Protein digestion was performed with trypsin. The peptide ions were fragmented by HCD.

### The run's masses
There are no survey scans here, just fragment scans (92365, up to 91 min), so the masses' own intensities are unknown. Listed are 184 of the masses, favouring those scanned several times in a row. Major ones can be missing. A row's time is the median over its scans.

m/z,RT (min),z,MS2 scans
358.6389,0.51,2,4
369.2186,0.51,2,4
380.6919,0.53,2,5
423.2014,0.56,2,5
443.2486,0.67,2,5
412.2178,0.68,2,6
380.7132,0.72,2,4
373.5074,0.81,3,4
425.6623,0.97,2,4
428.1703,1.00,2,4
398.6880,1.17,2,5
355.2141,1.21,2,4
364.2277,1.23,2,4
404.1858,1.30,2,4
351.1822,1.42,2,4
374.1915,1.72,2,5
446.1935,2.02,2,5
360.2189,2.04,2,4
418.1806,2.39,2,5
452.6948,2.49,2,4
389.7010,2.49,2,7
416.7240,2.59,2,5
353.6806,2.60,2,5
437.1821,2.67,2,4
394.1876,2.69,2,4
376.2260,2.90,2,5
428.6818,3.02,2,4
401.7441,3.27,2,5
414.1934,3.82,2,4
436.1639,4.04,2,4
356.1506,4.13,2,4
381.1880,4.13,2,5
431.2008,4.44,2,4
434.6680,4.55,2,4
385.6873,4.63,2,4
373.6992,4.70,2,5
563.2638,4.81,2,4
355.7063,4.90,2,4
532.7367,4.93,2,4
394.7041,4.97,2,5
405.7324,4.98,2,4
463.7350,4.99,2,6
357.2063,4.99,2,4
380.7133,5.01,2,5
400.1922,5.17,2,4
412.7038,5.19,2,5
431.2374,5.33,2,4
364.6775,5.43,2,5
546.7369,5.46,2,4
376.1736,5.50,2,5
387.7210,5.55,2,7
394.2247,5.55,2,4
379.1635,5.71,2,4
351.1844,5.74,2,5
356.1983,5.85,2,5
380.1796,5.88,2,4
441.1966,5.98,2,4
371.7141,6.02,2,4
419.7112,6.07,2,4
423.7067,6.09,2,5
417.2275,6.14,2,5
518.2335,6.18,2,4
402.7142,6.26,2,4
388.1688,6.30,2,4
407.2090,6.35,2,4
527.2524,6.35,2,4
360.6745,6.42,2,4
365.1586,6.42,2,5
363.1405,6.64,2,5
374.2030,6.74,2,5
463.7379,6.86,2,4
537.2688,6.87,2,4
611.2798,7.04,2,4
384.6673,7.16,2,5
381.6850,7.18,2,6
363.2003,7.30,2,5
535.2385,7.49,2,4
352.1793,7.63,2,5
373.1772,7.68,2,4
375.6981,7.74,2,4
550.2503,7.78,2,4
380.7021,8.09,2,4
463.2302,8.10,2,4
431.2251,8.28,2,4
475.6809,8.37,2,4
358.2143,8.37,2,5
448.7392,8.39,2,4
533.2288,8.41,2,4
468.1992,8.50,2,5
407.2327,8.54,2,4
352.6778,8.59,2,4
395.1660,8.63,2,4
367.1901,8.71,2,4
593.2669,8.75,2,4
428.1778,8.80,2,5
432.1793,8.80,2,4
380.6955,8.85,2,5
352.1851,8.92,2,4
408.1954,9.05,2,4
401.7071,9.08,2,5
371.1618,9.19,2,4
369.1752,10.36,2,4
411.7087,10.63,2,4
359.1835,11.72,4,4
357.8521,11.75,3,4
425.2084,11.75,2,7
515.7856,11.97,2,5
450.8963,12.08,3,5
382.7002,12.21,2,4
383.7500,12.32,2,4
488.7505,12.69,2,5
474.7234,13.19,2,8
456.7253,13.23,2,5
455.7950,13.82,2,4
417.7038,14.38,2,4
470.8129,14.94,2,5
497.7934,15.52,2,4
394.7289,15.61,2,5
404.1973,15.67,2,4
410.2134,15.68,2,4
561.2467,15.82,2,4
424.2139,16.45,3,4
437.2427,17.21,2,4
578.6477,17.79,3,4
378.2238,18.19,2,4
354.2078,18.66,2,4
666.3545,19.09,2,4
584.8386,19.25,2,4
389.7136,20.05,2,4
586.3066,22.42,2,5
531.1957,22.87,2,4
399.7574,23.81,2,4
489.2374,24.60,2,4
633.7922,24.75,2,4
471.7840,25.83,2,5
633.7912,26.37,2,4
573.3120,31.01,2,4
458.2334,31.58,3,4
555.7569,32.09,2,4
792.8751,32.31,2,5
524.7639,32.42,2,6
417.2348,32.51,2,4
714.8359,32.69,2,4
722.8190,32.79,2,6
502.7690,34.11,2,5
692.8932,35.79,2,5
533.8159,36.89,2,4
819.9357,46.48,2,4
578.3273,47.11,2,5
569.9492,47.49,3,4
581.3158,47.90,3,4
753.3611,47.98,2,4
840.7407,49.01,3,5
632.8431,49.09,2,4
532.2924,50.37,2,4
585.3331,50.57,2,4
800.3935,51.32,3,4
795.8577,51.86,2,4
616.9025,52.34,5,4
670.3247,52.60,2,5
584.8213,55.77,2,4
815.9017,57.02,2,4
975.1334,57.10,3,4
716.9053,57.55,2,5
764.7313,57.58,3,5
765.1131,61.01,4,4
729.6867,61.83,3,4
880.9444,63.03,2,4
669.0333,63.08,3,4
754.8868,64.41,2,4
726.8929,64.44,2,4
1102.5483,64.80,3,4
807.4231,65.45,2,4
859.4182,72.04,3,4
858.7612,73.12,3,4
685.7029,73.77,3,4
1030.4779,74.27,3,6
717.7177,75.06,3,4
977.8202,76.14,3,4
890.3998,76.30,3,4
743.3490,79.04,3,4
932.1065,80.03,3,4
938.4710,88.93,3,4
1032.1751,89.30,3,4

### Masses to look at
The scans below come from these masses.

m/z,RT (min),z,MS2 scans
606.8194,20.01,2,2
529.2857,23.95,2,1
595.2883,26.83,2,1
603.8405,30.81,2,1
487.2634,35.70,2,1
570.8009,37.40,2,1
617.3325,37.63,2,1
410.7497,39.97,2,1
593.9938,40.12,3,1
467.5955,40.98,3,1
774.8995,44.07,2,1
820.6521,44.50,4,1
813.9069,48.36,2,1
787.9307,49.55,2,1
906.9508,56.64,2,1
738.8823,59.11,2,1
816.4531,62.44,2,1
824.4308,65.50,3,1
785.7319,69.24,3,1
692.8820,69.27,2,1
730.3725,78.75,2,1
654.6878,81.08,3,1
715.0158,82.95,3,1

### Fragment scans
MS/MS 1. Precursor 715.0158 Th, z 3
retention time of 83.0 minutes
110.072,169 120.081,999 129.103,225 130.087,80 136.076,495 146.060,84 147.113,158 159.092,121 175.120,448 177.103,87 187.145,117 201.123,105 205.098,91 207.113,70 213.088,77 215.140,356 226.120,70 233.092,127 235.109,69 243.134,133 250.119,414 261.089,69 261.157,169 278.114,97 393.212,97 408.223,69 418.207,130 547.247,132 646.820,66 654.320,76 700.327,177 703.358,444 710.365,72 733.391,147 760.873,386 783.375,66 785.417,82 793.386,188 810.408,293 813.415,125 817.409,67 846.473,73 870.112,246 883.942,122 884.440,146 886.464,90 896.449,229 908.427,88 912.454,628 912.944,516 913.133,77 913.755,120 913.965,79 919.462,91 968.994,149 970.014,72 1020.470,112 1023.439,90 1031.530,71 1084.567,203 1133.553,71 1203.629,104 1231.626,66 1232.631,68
Fragment matches:
147.11  y1
261.16  y2
408.22  y3
733.39  y6
846.47  y7
278.11  b2
129.10  y1-H2O
130.09  y1-NH3
261.09  b2-NH3
250.12  a2
110.07  Imm-H
120.08  Imm-F
136.08  Imm-Y
159.09  Imm-W
Putative peptide: NYSFIDWAHYLPDIFNK
Confidence: 90%

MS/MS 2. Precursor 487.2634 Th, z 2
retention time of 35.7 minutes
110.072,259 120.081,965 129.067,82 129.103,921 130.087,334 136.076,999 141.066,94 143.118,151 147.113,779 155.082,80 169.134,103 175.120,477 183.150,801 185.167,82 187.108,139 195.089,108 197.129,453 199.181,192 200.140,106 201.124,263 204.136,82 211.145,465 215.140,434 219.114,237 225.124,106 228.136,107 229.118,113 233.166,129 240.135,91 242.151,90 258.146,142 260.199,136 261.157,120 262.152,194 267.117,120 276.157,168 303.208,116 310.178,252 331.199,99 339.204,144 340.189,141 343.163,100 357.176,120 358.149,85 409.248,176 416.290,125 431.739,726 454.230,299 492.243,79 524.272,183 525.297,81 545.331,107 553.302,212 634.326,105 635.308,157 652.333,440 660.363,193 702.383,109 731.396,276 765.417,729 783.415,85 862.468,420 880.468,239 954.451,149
Fragment matches:
147.11  y1
303.21  y3
416.29  y4
545.33  y5
660.36  y6
731.40  y7
129.10  y1-H2O
130.09  y1-NH3
225.12  b2-H2O
215.14  a2
Putative peptide: ELADELGVK
Confidence: 99%

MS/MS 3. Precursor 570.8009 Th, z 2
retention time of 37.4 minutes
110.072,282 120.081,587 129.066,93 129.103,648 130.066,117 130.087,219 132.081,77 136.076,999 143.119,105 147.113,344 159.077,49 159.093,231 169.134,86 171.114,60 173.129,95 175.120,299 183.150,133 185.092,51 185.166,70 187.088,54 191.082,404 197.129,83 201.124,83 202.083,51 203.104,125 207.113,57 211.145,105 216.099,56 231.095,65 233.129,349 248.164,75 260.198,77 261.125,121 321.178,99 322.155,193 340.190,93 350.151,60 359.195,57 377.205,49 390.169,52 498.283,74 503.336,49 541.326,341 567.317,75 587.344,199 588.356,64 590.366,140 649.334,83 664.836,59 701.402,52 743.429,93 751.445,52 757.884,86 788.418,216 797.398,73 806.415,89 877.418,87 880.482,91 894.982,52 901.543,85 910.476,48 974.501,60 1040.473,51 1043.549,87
Fragment matches:
147.11  y1
321.18  y3
567.32  y5
751.45  y7
880.48  y8
1043.55  y9
261.13  b2
390.17  b3
129.10  y1-H2O
130.09  y1-NH3
233.13  a2
120.08  Imm-F
136.08  Imm-Y
Putative peptide: PYEAIFVSSK
Confidence: 99%

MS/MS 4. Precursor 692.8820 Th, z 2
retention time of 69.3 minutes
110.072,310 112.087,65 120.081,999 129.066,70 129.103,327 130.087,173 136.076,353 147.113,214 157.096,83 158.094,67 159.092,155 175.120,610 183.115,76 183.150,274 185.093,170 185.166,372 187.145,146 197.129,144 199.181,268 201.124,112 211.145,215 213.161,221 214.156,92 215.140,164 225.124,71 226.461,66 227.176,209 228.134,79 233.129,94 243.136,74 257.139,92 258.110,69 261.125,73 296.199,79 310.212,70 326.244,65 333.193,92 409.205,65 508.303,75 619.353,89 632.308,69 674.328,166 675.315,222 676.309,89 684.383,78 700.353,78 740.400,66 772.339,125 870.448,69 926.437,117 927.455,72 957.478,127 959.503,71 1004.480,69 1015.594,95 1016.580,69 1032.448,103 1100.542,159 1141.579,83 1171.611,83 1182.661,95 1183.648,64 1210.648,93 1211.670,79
Fragment matches:
147.11  y1
333.19  y2
700.35  y5
870.45  y7
957.48  y8
1171.61  y10
213.16  b2
129.10  y1-H2O
130.09  y1-NH3
296.20  b3-H2O
185.17  a2
120.08  Imm-F
136.08  Imm-Y
159.09  Imm-W
Putative peptide: VITLSGIYGFWK with an M+1 precursor
Confidence: 90%

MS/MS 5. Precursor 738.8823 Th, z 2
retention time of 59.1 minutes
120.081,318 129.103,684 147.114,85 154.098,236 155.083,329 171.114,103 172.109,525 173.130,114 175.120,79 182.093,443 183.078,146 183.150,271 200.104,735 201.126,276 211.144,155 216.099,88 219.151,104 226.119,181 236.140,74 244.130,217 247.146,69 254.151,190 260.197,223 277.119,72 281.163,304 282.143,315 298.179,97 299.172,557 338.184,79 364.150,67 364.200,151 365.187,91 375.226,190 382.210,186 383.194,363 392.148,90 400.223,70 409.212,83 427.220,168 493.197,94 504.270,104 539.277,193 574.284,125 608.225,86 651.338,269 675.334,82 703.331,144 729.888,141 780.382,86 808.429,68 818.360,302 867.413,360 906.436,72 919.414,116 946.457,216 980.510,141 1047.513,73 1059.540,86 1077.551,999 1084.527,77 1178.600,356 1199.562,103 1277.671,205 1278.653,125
Fragment matches:
260.20  y2
375.23  y3
504.27  y4
651.34  y5
780.38  y6
867.41  y7
1077.55  y9
539.28  y9(2+)
1178.60  y10
1277.67  y11
200.10  b2
299.17  b3
400.22  b4
1059.54  y9-H2O
182.09  b2-H2O
183.08  b2-NH3
281.16  b3-H2O
282.14  b3-NH3
382.21  b4-H2O
383.19  b4-NH3
808.43  b8-H2O
1084.53  b10-H2O
1199.56  b11-H2O
172.11  a2
729.89  p-H2O(2+)
171.11  int AV
173.13  int VT-CO
183.15  int PL-CO
201.13  int VT
211.14  int PL
244.13  int DK
277.12  int EF
298.18  int VTP
364.15  int SEF
392.15  int FED
427.22  int PLSE
493.20  int SEFE
703.33  int PLSEFE
120.08  Imm-F
Putative peptide: QAVTPLSEFEDKL
Confidence: 99%

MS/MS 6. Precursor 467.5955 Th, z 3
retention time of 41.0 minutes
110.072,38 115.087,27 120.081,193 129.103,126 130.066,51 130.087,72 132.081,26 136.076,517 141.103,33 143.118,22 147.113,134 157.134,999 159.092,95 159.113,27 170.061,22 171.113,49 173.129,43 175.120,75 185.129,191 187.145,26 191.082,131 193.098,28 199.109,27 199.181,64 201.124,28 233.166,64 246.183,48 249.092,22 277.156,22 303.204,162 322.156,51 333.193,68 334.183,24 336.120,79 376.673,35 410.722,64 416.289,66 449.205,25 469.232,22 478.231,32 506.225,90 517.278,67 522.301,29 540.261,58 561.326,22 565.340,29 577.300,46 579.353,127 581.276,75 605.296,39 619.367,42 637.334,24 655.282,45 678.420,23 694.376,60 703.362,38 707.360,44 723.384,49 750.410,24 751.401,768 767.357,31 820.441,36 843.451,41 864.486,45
Fragment matches:
175.12  y1
619.37  y5
843.45  y7
233.17  a2
110.07  Imm-H
120.08  Imm-F
Putative peptide: IFPTVSHSILMR
Confidence: 90%
Probable co-eluting peptide: ALGDYLGVK, charge 2, m/z 468.26; its peaks: y1 147.11, b2 185.13, y2 246.18, y3 303.20, y4 416.29, y5 579.35, y6 694.38, y7 751.40, y8 864.49

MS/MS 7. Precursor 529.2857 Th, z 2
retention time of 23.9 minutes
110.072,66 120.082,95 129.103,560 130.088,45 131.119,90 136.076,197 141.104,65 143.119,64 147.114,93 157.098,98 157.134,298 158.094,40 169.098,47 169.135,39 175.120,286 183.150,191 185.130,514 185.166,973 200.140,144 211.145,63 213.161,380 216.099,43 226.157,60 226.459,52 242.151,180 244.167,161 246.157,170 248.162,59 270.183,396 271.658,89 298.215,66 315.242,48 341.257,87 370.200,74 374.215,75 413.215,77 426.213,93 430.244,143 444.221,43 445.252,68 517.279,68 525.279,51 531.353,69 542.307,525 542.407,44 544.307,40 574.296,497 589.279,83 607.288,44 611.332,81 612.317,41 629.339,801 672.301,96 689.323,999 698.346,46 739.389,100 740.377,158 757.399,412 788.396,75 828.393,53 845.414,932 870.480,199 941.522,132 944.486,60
Fragment matches:
175.12  y1
246.16  y2
430.24  y4
788.40  y8
845.41  y9
213.16  b2
270.18  b3
158.09  y1-NH3
413.22  y4-NH3
828.39  y9-NH3
185.17  a2
Putative peptide: VLGGSDVPSAR
Confidence: 65%
Probable co-eluting peptide: IALQSPAGAAR, charge 2, m/z 527.80; its peaks: b2 185.13, b3 298.22, y4 374.22, y5 445.25, y6 542.31, y7 629.34, y8 757.40, y9 870.48, y10 941.52

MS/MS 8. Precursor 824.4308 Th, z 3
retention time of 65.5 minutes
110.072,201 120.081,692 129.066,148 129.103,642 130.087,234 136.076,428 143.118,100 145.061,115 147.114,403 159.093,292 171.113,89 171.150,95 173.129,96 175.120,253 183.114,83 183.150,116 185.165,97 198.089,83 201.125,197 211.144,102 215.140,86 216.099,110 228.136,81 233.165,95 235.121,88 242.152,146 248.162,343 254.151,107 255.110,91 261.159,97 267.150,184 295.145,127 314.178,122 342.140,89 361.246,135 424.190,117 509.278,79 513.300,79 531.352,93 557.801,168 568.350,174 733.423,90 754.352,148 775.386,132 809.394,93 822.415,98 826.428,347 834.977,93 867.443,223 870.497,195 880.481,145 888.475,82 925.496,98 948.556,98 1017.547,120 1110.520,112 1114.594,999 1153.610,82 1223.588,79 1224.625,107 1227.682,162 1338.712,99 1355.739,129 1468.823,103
Fragment matches:
147.11  y1
248.16  y2
361.25  y3
531.35  y5
880.48  y8
1017.55  y9
509.28  y9(2+)
1114.59  y10
557.80  y10(2+)
1227.68  y11
1355.74  y12
1468.82  y13
834.98  y15(2+)
870.50  y16(2+)
129.07  b2
216.10  b3
129.10  y1-H2O
130.09  y1-NH3
1338.71  y12-NH3
198.09  b3-H2O
255.11  b4-H2O
342.14  b5-H2O
143.12  int VA-CO
145.06  int GS
171.11  int VA
173.13  int SL-CO
183.11  int SL-H2O
183.15  int LP-CO
201.13  int SL
211.14  int LP
215.14  int IT
228.14  int GVA
235.12  int PH
242.15  int LQ
110.07  Imm-H
120.08  Imm-F
Putative peptide: AGSGSSEGVASLLQLPHFSDAVITK
Confidence: 99%

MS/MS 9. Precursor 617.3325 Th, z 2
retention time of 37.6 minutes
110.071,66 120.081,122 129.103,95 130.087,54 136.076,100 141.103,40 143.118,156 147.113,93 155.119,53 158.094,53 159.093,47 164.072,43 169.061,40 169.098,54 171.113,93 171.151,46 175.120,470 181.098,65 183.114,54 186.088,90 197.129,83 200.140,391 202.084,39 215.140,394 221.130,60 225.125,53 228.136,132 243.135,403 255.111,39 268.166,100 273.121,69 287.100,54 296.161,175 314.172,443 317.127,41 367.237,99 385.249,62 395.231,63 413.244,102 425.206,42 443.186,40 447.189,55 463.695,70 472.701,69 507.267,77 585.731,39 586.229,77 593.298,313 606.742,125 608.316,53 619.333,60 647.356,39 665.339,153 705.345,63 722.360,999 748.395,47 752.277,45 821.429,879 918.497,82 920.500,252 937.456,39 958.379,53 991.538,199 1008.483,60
Fragment matches:
175.12  y1
507.27  y4
608.32  y5
665.34  y6
722.36  y7
821.43  y8
920.50  y9
991.54  y10
243.14  b2
314.17  b3
413.24  b4
158.09  y1-NH3
225.13  b2-H2O
296.16  b3-H2O
395.23  b4-H2O
215.14  a2
385.25  a4
143.12  int AV-CO
171.11  int AV
186.09  int GQ
273.12  int GGTG
120.08  Imm-F
Putative peptide: ELAVVGGTGQFR
Confidence: 99%

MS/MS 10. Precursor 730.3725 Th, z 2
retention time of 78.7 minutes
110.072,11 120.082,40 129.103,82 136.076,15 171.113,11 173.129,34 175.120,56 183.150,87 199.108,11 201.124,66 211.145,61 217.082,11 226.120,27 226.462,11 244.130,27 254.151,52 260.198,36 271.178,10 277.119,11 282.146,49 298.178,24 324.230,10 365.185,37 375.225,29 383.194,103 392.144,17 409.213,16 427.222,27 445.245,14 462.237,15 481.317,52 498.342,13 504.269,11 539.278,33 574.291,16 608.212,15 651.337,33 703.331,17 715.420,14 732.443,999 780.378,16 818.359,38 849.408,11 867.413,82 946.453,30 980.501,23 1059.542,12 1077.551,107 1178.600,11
Compared with scan 5, this peptide measures about 17.02 Da lighter. The peaks in common include that scan's y3, y4, y5, y6, y7, y9, y9(2+) and y10. Shifted by that mass: scan 5's b3 to 282.15, b4 to 383.19.
Fragment matches:
260.20  y2
375.23  y3
504.27  y4
651.34  y5
780.38  y6
867.41  y7
980.50  y8
1077.55  y9
539.28  y9(2+)
1178.60  y10
282.15  b3
383.19  b4
849.41  y7-H2O
1059.54  y9-H2O
365.19  b4-H2O
462.24  b5-H2O
254.15  a3
298.18  int VTP
392.14  int FED
427.22  int PLSE
574.29  int PLSEF
703.33  int PLSEFE
120.08  Imm-F
Putative peptide: [Gln->pyro-Glu]-QAVTPLSEFEDKL
Confidence: 99%

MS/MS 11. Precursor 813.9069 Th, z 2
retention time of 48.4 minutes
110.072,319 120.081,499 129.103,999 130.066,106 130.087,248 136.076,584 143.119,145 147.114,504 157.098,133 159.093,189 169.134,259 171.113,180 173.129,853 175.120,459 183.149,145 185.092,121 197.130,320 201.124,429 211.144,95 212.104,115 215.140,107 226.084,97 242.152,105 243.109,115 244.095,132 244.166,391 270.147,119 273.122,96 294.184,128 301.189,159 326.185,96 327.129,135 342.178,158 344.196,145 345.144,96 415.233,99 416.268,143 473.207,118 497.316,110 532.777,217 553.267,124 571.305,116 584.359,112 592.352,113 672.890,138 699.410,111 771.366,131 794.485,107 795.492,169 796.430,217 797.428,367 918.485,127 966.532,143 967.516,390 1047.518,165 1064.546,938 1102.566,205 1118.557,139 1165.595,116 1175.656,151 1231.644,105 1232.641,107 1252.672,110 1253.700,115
Fragment matches:
147.11  y1
294.18  y2
592.35  y5
1064.55  y9
532.78  y9(2+)
1165.60  y10
201.12  b2
129.10  y1-H2O
130.09  y1-NH3
1047.52  y9-NH3
270.15  b3-H2O
173.13  a2
473.21  int PPYD
120.08  Imm-F
136.08  Imm-Y
Putative peptide: SISSSTPPYDLNAFK
Confidence: 85%

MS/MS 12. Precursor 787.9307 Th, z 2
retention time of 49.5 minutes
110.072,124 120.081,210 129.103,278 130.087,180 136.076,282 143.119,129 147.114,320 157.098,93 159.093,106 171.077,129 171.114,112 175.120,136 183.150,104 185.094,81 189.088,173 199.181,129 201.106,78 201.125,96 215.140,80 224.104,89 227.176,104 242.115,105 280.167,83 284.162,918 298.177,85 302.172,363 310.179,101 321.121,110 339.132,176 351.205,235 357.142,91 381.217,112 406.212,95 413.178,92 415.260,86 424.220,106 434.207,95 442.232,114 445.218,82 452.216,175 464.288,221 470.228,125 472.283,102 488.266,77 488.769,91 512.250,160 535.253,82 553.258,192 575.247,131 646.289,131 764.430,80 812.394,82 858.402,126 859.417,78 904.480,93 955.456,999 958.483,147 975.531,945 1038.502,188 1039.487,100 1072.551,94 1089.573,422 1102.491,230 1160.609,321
Fragment matches:
147.11  y1
351.21  y3
464.29  y4
764.43  y7
975.53  y9
488.27  y9(2+)
1089.57  y10
1160.61  y11
189.09  b2
302.17  b3
415.26  b4
129.10  y1-H2O
130.09  y1-NH3
1072.55  y10-NH3
171.08  b2-H2O
284.16  b3-H2O
143.12  int IG-CO
171.11  int IG
199.18  int LL-CO
215.14  int TL
227.18  int LL
413.18  int PNNS
512.25  int PNNSV
120.08  Imm-F
488.77  y9(2+)+i
Putative peptide: STLLANPNNSVIGFK
Confidence: 99%

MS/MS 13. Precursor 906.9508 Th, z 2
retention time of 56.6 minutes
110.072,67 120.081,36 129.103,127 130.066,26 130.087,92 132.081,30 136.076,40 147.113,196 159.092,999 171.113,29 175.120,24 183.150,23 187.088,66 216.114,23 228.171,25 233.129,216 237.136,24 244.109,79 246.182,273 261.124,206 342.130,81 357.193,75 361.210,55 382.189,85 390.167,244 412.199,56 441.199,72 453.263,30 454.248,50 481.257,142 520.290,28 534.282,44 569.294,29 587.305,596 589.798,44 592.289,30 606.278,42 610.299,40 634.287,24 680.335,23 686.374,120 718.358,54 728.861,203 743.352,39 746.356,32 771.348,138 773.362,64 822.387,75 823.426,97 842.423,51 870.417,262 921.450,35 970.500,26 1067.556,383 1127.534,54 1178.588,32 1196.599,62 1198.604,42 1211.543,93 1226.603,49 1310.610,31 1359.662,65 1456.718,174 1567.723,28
Fragment matches:
147.11  y1
246.18  y2
361.21  y3
587.31  y5
686.37  y6
823.43  y7
970.50  y8
1067.56  y9
534.28  y9(2+)
1196.60  y10
1359.66  y11
680.34  y11(2+)
1456.72  y12
728.86  y12(2+)
171.11  b2
357.19  b3
454.25  b4
746.36  b6
1127.53  b9
1226.60  b10
1567.72  b13
129.10  y1-H2O
130.09  y1-NH3
228.17  y2-H2O
569.29  y5-H2O
1178.59  y10-H2O
589.80  y10-H2O(2+)
718.36  a6
1198.60  a10
216.11  int GW-CO
233.13  int PY-CO
237.14  int HV
244.11  int GW
261.12  int PY
342.13  int PED
382.19  int PFH
390.17  int PYE
441.20  int VPED
481.26  int PFHV
634.29  int PYEPF
771.35  int PYEPFH
110.07  Imm-H
120.08  Imm-F
136.08  Imm-Y
159.09  Imm-W
Putative peptide: LGWPYEPFHVPEDVK
Confidence: 99%

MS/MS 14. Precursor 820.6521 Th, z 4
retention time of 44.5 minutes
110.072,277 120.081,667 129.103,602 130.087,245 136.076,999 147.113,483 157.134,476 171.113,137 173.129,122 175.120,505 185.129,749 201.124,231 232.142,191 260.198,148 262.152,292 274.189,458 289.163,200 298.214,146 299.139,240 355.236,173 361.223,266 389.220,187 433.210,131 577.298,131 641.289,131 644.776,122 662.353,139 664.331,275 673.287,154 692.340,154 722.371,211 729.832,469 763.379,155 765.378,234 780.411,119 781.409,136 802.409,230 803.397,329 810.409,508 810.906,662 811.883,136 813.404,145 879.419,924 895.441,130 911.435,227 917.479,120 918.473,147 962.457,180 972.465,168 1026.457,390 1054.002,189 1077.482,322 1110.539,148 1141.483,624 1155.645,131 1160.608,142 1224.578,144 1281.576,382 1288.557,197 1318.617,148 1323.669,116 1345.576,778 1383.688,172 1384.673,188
Fragment matches:
175.12  y1
232.14  y2
972.47  y20(2+)
1054.00  y21(2+)
1110.54  y22(2+)
911.44  y28(3+)
201.12  b2
173.13  a2
433.21  int TFPS
110.07  Imm-H
120.08  Imm-F
136.08  Imm-Y
Putative peptide: ISVTFPSGGDVIYGVAHQHTGGTGSALHGEDGR
Confidence: 60%

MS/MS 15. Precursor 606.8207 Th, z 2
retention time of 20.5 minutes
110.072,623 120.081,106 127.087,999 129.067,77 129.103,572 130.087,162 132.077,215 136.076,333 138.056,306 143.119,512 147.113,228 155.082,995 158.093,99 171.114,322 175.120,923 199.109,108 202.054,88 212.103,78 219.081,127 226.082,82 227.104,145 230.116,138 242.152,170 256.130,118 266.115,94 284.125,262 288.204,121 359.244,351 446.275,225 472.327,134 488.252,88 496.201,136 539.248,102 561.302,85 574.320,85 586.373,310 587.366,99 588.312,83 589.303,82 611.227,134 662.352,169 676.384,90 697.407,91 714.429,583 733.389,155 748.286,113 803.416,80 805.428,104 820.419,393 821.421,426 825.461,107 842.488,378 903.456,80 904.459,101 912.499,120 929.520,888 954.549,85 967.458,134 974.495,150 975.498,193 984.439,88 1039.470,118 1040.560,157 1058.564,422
Fragment matches:
175.12  y1
288.20  y2
359.24  y3
472.33  y4
586.37  y5
714.43  y6
842.49  y7
929.52  y8
1058.56  y9
155.08  b2
284.13  b3
158.09  y1-NH3
697.41  y6-NH3
825.46  y7-NH3
912.50  y8-NH3
1040.56  y9-H2O
266.12  b3-H2O
127.09  a2
256.13  a3
199.11  int PE-CO
227.10  int PE
Putative peptide: GPESQQNIAIR
Confidence: 99%

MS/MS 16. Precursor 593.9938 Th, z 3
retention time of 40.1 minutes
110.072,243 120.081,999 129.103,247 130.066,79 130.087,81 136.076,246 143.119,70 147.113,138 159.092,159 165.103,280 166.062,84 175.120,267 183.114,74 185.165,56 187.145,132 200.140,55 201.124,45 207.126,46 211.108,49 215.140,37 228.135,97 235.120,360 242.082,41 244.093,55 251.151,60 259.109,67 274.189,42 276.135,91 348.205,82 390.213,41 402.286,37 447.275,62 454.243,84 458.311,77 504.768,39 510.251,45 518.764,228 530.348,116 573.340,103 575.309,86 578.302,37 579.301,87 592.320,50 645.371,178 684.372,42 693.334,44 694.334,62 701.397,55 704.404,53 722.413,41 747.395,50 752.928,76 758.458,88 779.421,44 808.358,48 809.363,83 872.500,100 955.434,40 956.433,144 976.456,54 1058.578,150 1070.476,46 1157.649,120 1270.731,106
Fragment matches:
175.12  y1
402.29  y3
530.35  y4
645.37  y5
758.46  y6
872.50  y7
1058.58  y8
1157.65  y9
1270.73  y10
704.40  y11(2+)
752.93  y12(2+)
276.14  b2
510.25  b4
722.41  b6
259.11  b2-NH3
200.14  int NL-CO
207.13  int PH-CO
228.14  int NL
235.12  int PH
244.09  int DQ
251.15  int HL
348.21  int PHL
447.28  int PHLV
747.40  int PHLVWN
110.07  Imm-H
120.08  Imm-F
159.09  Imm-W
Putative peptide: FQPHLVWNLDQVKR
Confidence: 99%

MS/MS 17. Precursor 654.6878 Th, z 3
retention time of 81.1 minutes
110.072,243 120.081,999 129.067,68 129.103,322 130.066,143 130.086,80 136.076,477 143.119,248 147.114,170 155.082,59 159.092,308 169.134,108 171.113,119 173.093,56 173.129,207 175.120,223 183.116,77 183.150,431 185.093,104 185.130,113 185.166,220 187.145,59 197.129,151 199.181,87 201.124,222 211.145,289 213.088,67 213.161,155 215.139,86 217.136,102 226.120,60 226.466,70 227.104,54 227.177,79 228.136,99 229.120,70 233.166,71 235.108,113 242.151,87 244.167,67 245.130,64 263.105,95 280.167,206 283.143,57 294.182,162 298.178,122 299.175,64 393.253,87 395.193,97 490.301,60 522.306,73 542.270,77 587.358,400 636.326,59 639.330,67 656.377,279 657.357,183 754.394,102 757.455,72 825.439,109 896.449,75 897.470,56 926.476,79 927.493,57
Fragment matches:
147.11  y1
294.18  y2
393.25  y3
197.13  y3(2+)
490.30  y4
587.36  y5
171.11  b2
228.14  b3
299.18  b4
129.10  y1-H2O
130.09  y1-NH3
143.12  a2
242.15  int LGA
120.08  Imm-F
136.08  Imm-Y
159.09  Imm-W
Putative peptide: GLGAIIYEDSWAVPPVFK
Confidence: 90%

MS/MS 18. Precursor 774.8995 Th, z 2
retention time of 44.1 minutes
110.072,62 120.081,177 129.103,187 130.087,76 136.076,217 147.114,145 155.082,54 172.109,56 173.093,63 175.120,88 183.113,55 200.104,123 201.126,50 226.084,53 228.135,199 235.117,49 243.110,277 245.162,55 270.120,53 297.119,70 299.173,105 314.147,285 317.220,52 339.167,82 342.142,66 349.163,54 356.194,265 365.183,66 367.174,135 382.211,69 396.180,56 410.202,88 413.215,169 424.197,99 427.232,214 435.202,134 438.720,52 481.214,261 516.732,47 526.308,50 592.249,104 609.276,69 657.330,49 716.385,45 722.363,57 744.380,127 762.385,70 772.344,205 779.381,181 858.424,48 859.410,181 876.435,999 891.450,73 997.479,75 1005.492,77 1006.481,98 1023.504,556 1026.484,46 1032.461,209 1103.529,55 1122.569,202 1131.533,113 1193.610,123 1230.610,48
Fragment matches:
270.12  y2
367.17  y3
424.20  y4
481.21  y5
609.28  y6
722.36  y7
779.38  y8
876.44  y9
438.72  y9(2+)
1023.50  y10
1122.57  y11
1193.61  y12
228.14  b2
356.19  b3
427.23  b4
349.16  y3-H2O
592.25  y6-NH3
859.41  y9-NH3
1006.48  y10-NH3
339.17  b3-NH3
410.20  b4-NH3
155.08  int PG
172.11  int QA-CO
200.10  int QA
235.12  int PH
243.11  int NQ
299.17  int QAV
314.15  int NQA
413.22  int NQAV
110.07  Imm-H
120.08  Imm-F
Putative peptide: INQAVFPGLQGGPHN
Confidence: 99%

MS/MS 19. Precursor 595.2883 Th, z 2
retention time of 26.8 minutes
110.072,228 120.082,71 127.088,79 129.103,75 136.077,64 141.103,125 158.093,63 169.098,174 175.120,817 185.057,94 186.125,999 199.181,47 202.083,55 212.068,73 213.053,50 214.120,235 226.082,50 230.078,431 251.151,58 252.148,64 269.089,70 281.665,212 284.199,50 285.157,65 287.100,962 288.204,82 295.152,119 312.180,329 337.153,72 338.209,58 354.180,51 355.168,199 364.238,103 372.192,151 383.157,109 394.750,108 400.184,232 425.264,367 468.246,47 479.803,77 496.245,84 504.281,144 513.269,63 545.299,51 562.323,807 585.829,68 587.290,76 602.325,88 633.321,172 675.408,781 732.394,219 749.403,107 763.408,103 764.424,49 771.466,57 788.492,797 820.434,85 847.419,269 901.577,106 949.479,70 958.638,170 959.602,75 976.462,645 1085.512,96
Fragment matches:
175.12  y1
504.28  y4
633.32  y5
732.39  y6
847.42  y7
976.46  y8
214.12  b2
158.09  y1-NH3
186.13  a2
Putative peptide: NVEDVETIDR
Confidence: 99%

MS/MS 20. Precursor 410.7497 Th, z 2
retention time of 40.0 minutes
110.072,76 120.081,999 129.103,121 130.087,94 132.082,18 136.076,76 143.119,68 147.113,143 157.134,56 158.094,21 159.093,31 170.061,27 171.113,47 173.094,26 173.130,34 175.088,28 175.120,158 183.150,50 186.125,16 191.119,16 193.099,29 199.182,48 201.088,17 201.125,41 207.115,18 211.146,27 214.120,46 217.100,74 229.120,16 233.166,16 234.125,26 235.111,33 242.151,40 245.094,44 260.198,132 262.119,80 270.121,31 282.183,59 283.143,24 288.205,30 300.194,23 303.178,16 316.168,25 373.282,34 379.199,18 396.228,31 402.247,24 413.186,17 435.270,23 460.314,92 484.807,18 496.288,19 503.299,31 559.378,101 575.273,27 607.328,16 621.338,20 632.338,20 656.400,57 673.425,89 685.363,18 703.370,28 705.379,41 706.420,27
Fragment matches:
147.11  y1
260.20  y2
373.28  y3
460.31  y4
559.38  y5
673.43  y6
262.12  b2
129.10  y1-H2O
130.09  y1-NH3
656.40  y6-NH3
245.09  b2-NH3
234.13  a2
173.13  int SL-CO
186.13  int NV-CO
201.13  int SL
214.12  int NV
282.18  int VSL-H2O
300.19  int VSL
120.08  Imm-F
Putative peptide: FNVSLLK
Confidence: 99%

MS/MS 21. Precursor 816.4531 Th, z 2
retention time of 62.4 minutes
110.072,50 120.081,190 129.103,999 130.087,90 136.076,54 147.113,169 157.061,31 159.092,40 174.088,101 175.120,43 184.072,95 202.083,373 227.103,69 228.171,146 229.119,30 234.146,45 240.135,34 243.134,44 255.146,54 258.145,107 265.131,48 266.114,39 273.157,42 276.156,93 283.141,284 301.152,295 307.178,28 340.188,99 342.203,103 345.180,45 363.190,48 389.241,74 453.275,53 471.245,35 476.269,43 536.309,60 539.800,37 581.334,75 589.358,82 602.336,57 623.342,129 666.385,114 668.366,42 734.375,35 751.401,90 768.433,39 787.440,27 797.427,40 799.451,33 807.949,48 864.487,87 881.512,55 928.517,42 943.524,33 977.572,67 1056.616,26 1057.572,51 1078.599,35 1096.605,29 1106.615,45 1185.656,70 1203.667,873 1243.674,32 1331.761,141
Fragment matches:
147.11  y1
276.16  y2
389.24  y3
536.31  y4
623.34  y5
751.40  y6
864.49  y7
977.57  y8
1106.62  y9
1203.67  y10
602.34  y10(2+)
1331.76  y11
666.39  y11(2+)
202.08  b2
301.15  b3
768.43  b7
881.51  b8
1096.61  b10
1243.67  b11
129.10  y1-H2O
130.09  y1-NH3
258.15  y2-H2O
734.38  y6-NH3
1185.66  y10-H2O
184.07  b2-H2O
283.14  b3-H2O
1078.60  b10-H2O
539.80  b10-H2O(2+)
174.09  a2
273.16  a3
807.95  p-NH3(2+)
227.10  int PE
228.17  int VK
243.13  int EL
340.19  int PEL
453.28  int PELL
581.33  int PELLQ
668.37  int PELLQS
120.08  Imm-F
Putative peptide: NSVKPELLQSFLEK
Confidence: 99%

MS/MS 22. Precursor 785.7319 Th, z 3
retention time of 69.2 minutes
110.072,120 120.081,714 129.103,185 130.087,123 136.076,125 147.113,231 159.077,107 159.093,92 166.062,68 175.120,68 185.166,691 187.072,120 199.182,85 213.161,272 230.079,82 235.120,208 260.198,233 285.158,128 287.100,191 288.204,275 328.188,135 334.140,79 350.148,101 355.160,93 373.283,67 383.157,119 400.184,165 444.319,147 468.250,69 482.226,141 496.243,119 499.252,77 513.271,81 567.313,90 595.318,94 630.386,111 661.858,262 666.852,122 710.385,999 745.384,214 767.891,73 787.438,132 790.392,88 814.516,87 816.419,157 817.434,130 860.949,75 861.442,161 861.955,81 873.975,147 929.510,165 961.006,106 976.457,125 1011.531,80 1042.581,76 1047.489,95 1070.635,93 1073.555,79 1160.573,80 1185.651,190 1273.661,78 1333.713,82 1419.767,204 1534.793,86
Fragment matches:
175.12  y1
288.20  y2
745.38  y7
816.42  y8
929.51  y9
1042.58  y10
1333.71  y13
860.95  y16(2+)
961.01  y18(2+)
1011.53  y19(2+)
187.07  b2
334.14  b3
159.08  a2
110.07  Imm-H
120.08  Imm-F
Putative peptide: DAFTSLMQQGPHLLAPTGSDLR
Confidence: 99%

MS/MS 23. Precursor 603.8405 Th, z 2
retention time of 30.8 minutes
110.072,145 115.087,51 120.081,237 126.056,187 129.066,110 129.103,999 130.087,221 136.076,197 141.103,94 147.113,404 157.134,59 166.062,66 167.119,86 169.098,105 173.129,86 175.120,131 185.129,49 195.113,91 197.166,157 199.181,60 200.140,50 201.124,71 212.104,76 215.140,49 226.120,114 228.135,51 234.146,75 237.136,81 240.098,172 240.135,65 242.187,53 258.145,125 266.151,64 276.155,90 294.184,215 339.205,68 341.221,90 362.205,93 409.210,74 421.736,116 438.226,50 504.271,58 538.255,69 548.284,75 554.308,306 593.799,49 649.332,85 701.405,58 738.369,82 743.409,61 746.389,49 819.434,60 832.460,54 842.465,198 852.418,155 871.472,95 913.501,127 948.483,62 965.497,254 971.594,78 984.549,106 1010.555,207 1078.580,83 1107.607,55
Fragment matches: no ion series assigned
Putative peptide: unknown

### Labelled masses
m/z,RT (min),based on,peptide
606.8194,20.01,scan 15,GPESQQNIAIR
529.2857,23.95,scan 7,VLGGSDVPSAR (uncertain)
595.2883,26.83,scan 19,NVEDVETIDR
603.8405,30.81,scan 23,unassigned
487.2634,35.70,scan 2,ELADELGVK
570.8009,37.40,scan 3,PYEAIFVSSK
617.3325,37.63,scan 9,ELAVVGGTGQFR
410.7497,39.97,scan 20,FNVSLLK
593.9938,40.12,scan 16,FQPHLVWNLDQVKR
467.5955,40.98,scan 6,IFPTVSHSILMR
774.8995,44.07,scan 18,INQAVFPGLQGGPHN
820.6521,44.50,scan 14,ISVTFPSGGDVIYGVAHQHTGGTGSALHGEDGR (uncertain)
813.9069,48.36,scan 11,SISSSTPPYDLNAFK
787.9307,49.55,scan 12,STLLANPNNSVIGFK
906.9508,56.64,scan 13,LGWPYEPFHVPEDVK
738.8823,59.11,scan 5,QAVTPLSEFEDKL
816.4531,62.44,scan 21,NSVKPELLQSFLEK
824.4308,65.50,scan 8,AGSGSSEGVASLLQLPHFSDAVITK
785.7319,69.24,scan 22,DAFTSLMQQGPHLLAPTGSDLR
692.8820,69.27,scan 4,VITLSGIYGFWK with an M+1 precursor
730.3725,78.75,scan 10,[Gln->pyro-Glu]-QAVTPLSEFEDKL
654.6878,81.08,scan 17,GLGAIIYEDSWAVPPVFK
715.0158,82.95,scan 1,NYSFIDWAHYLPDIFNK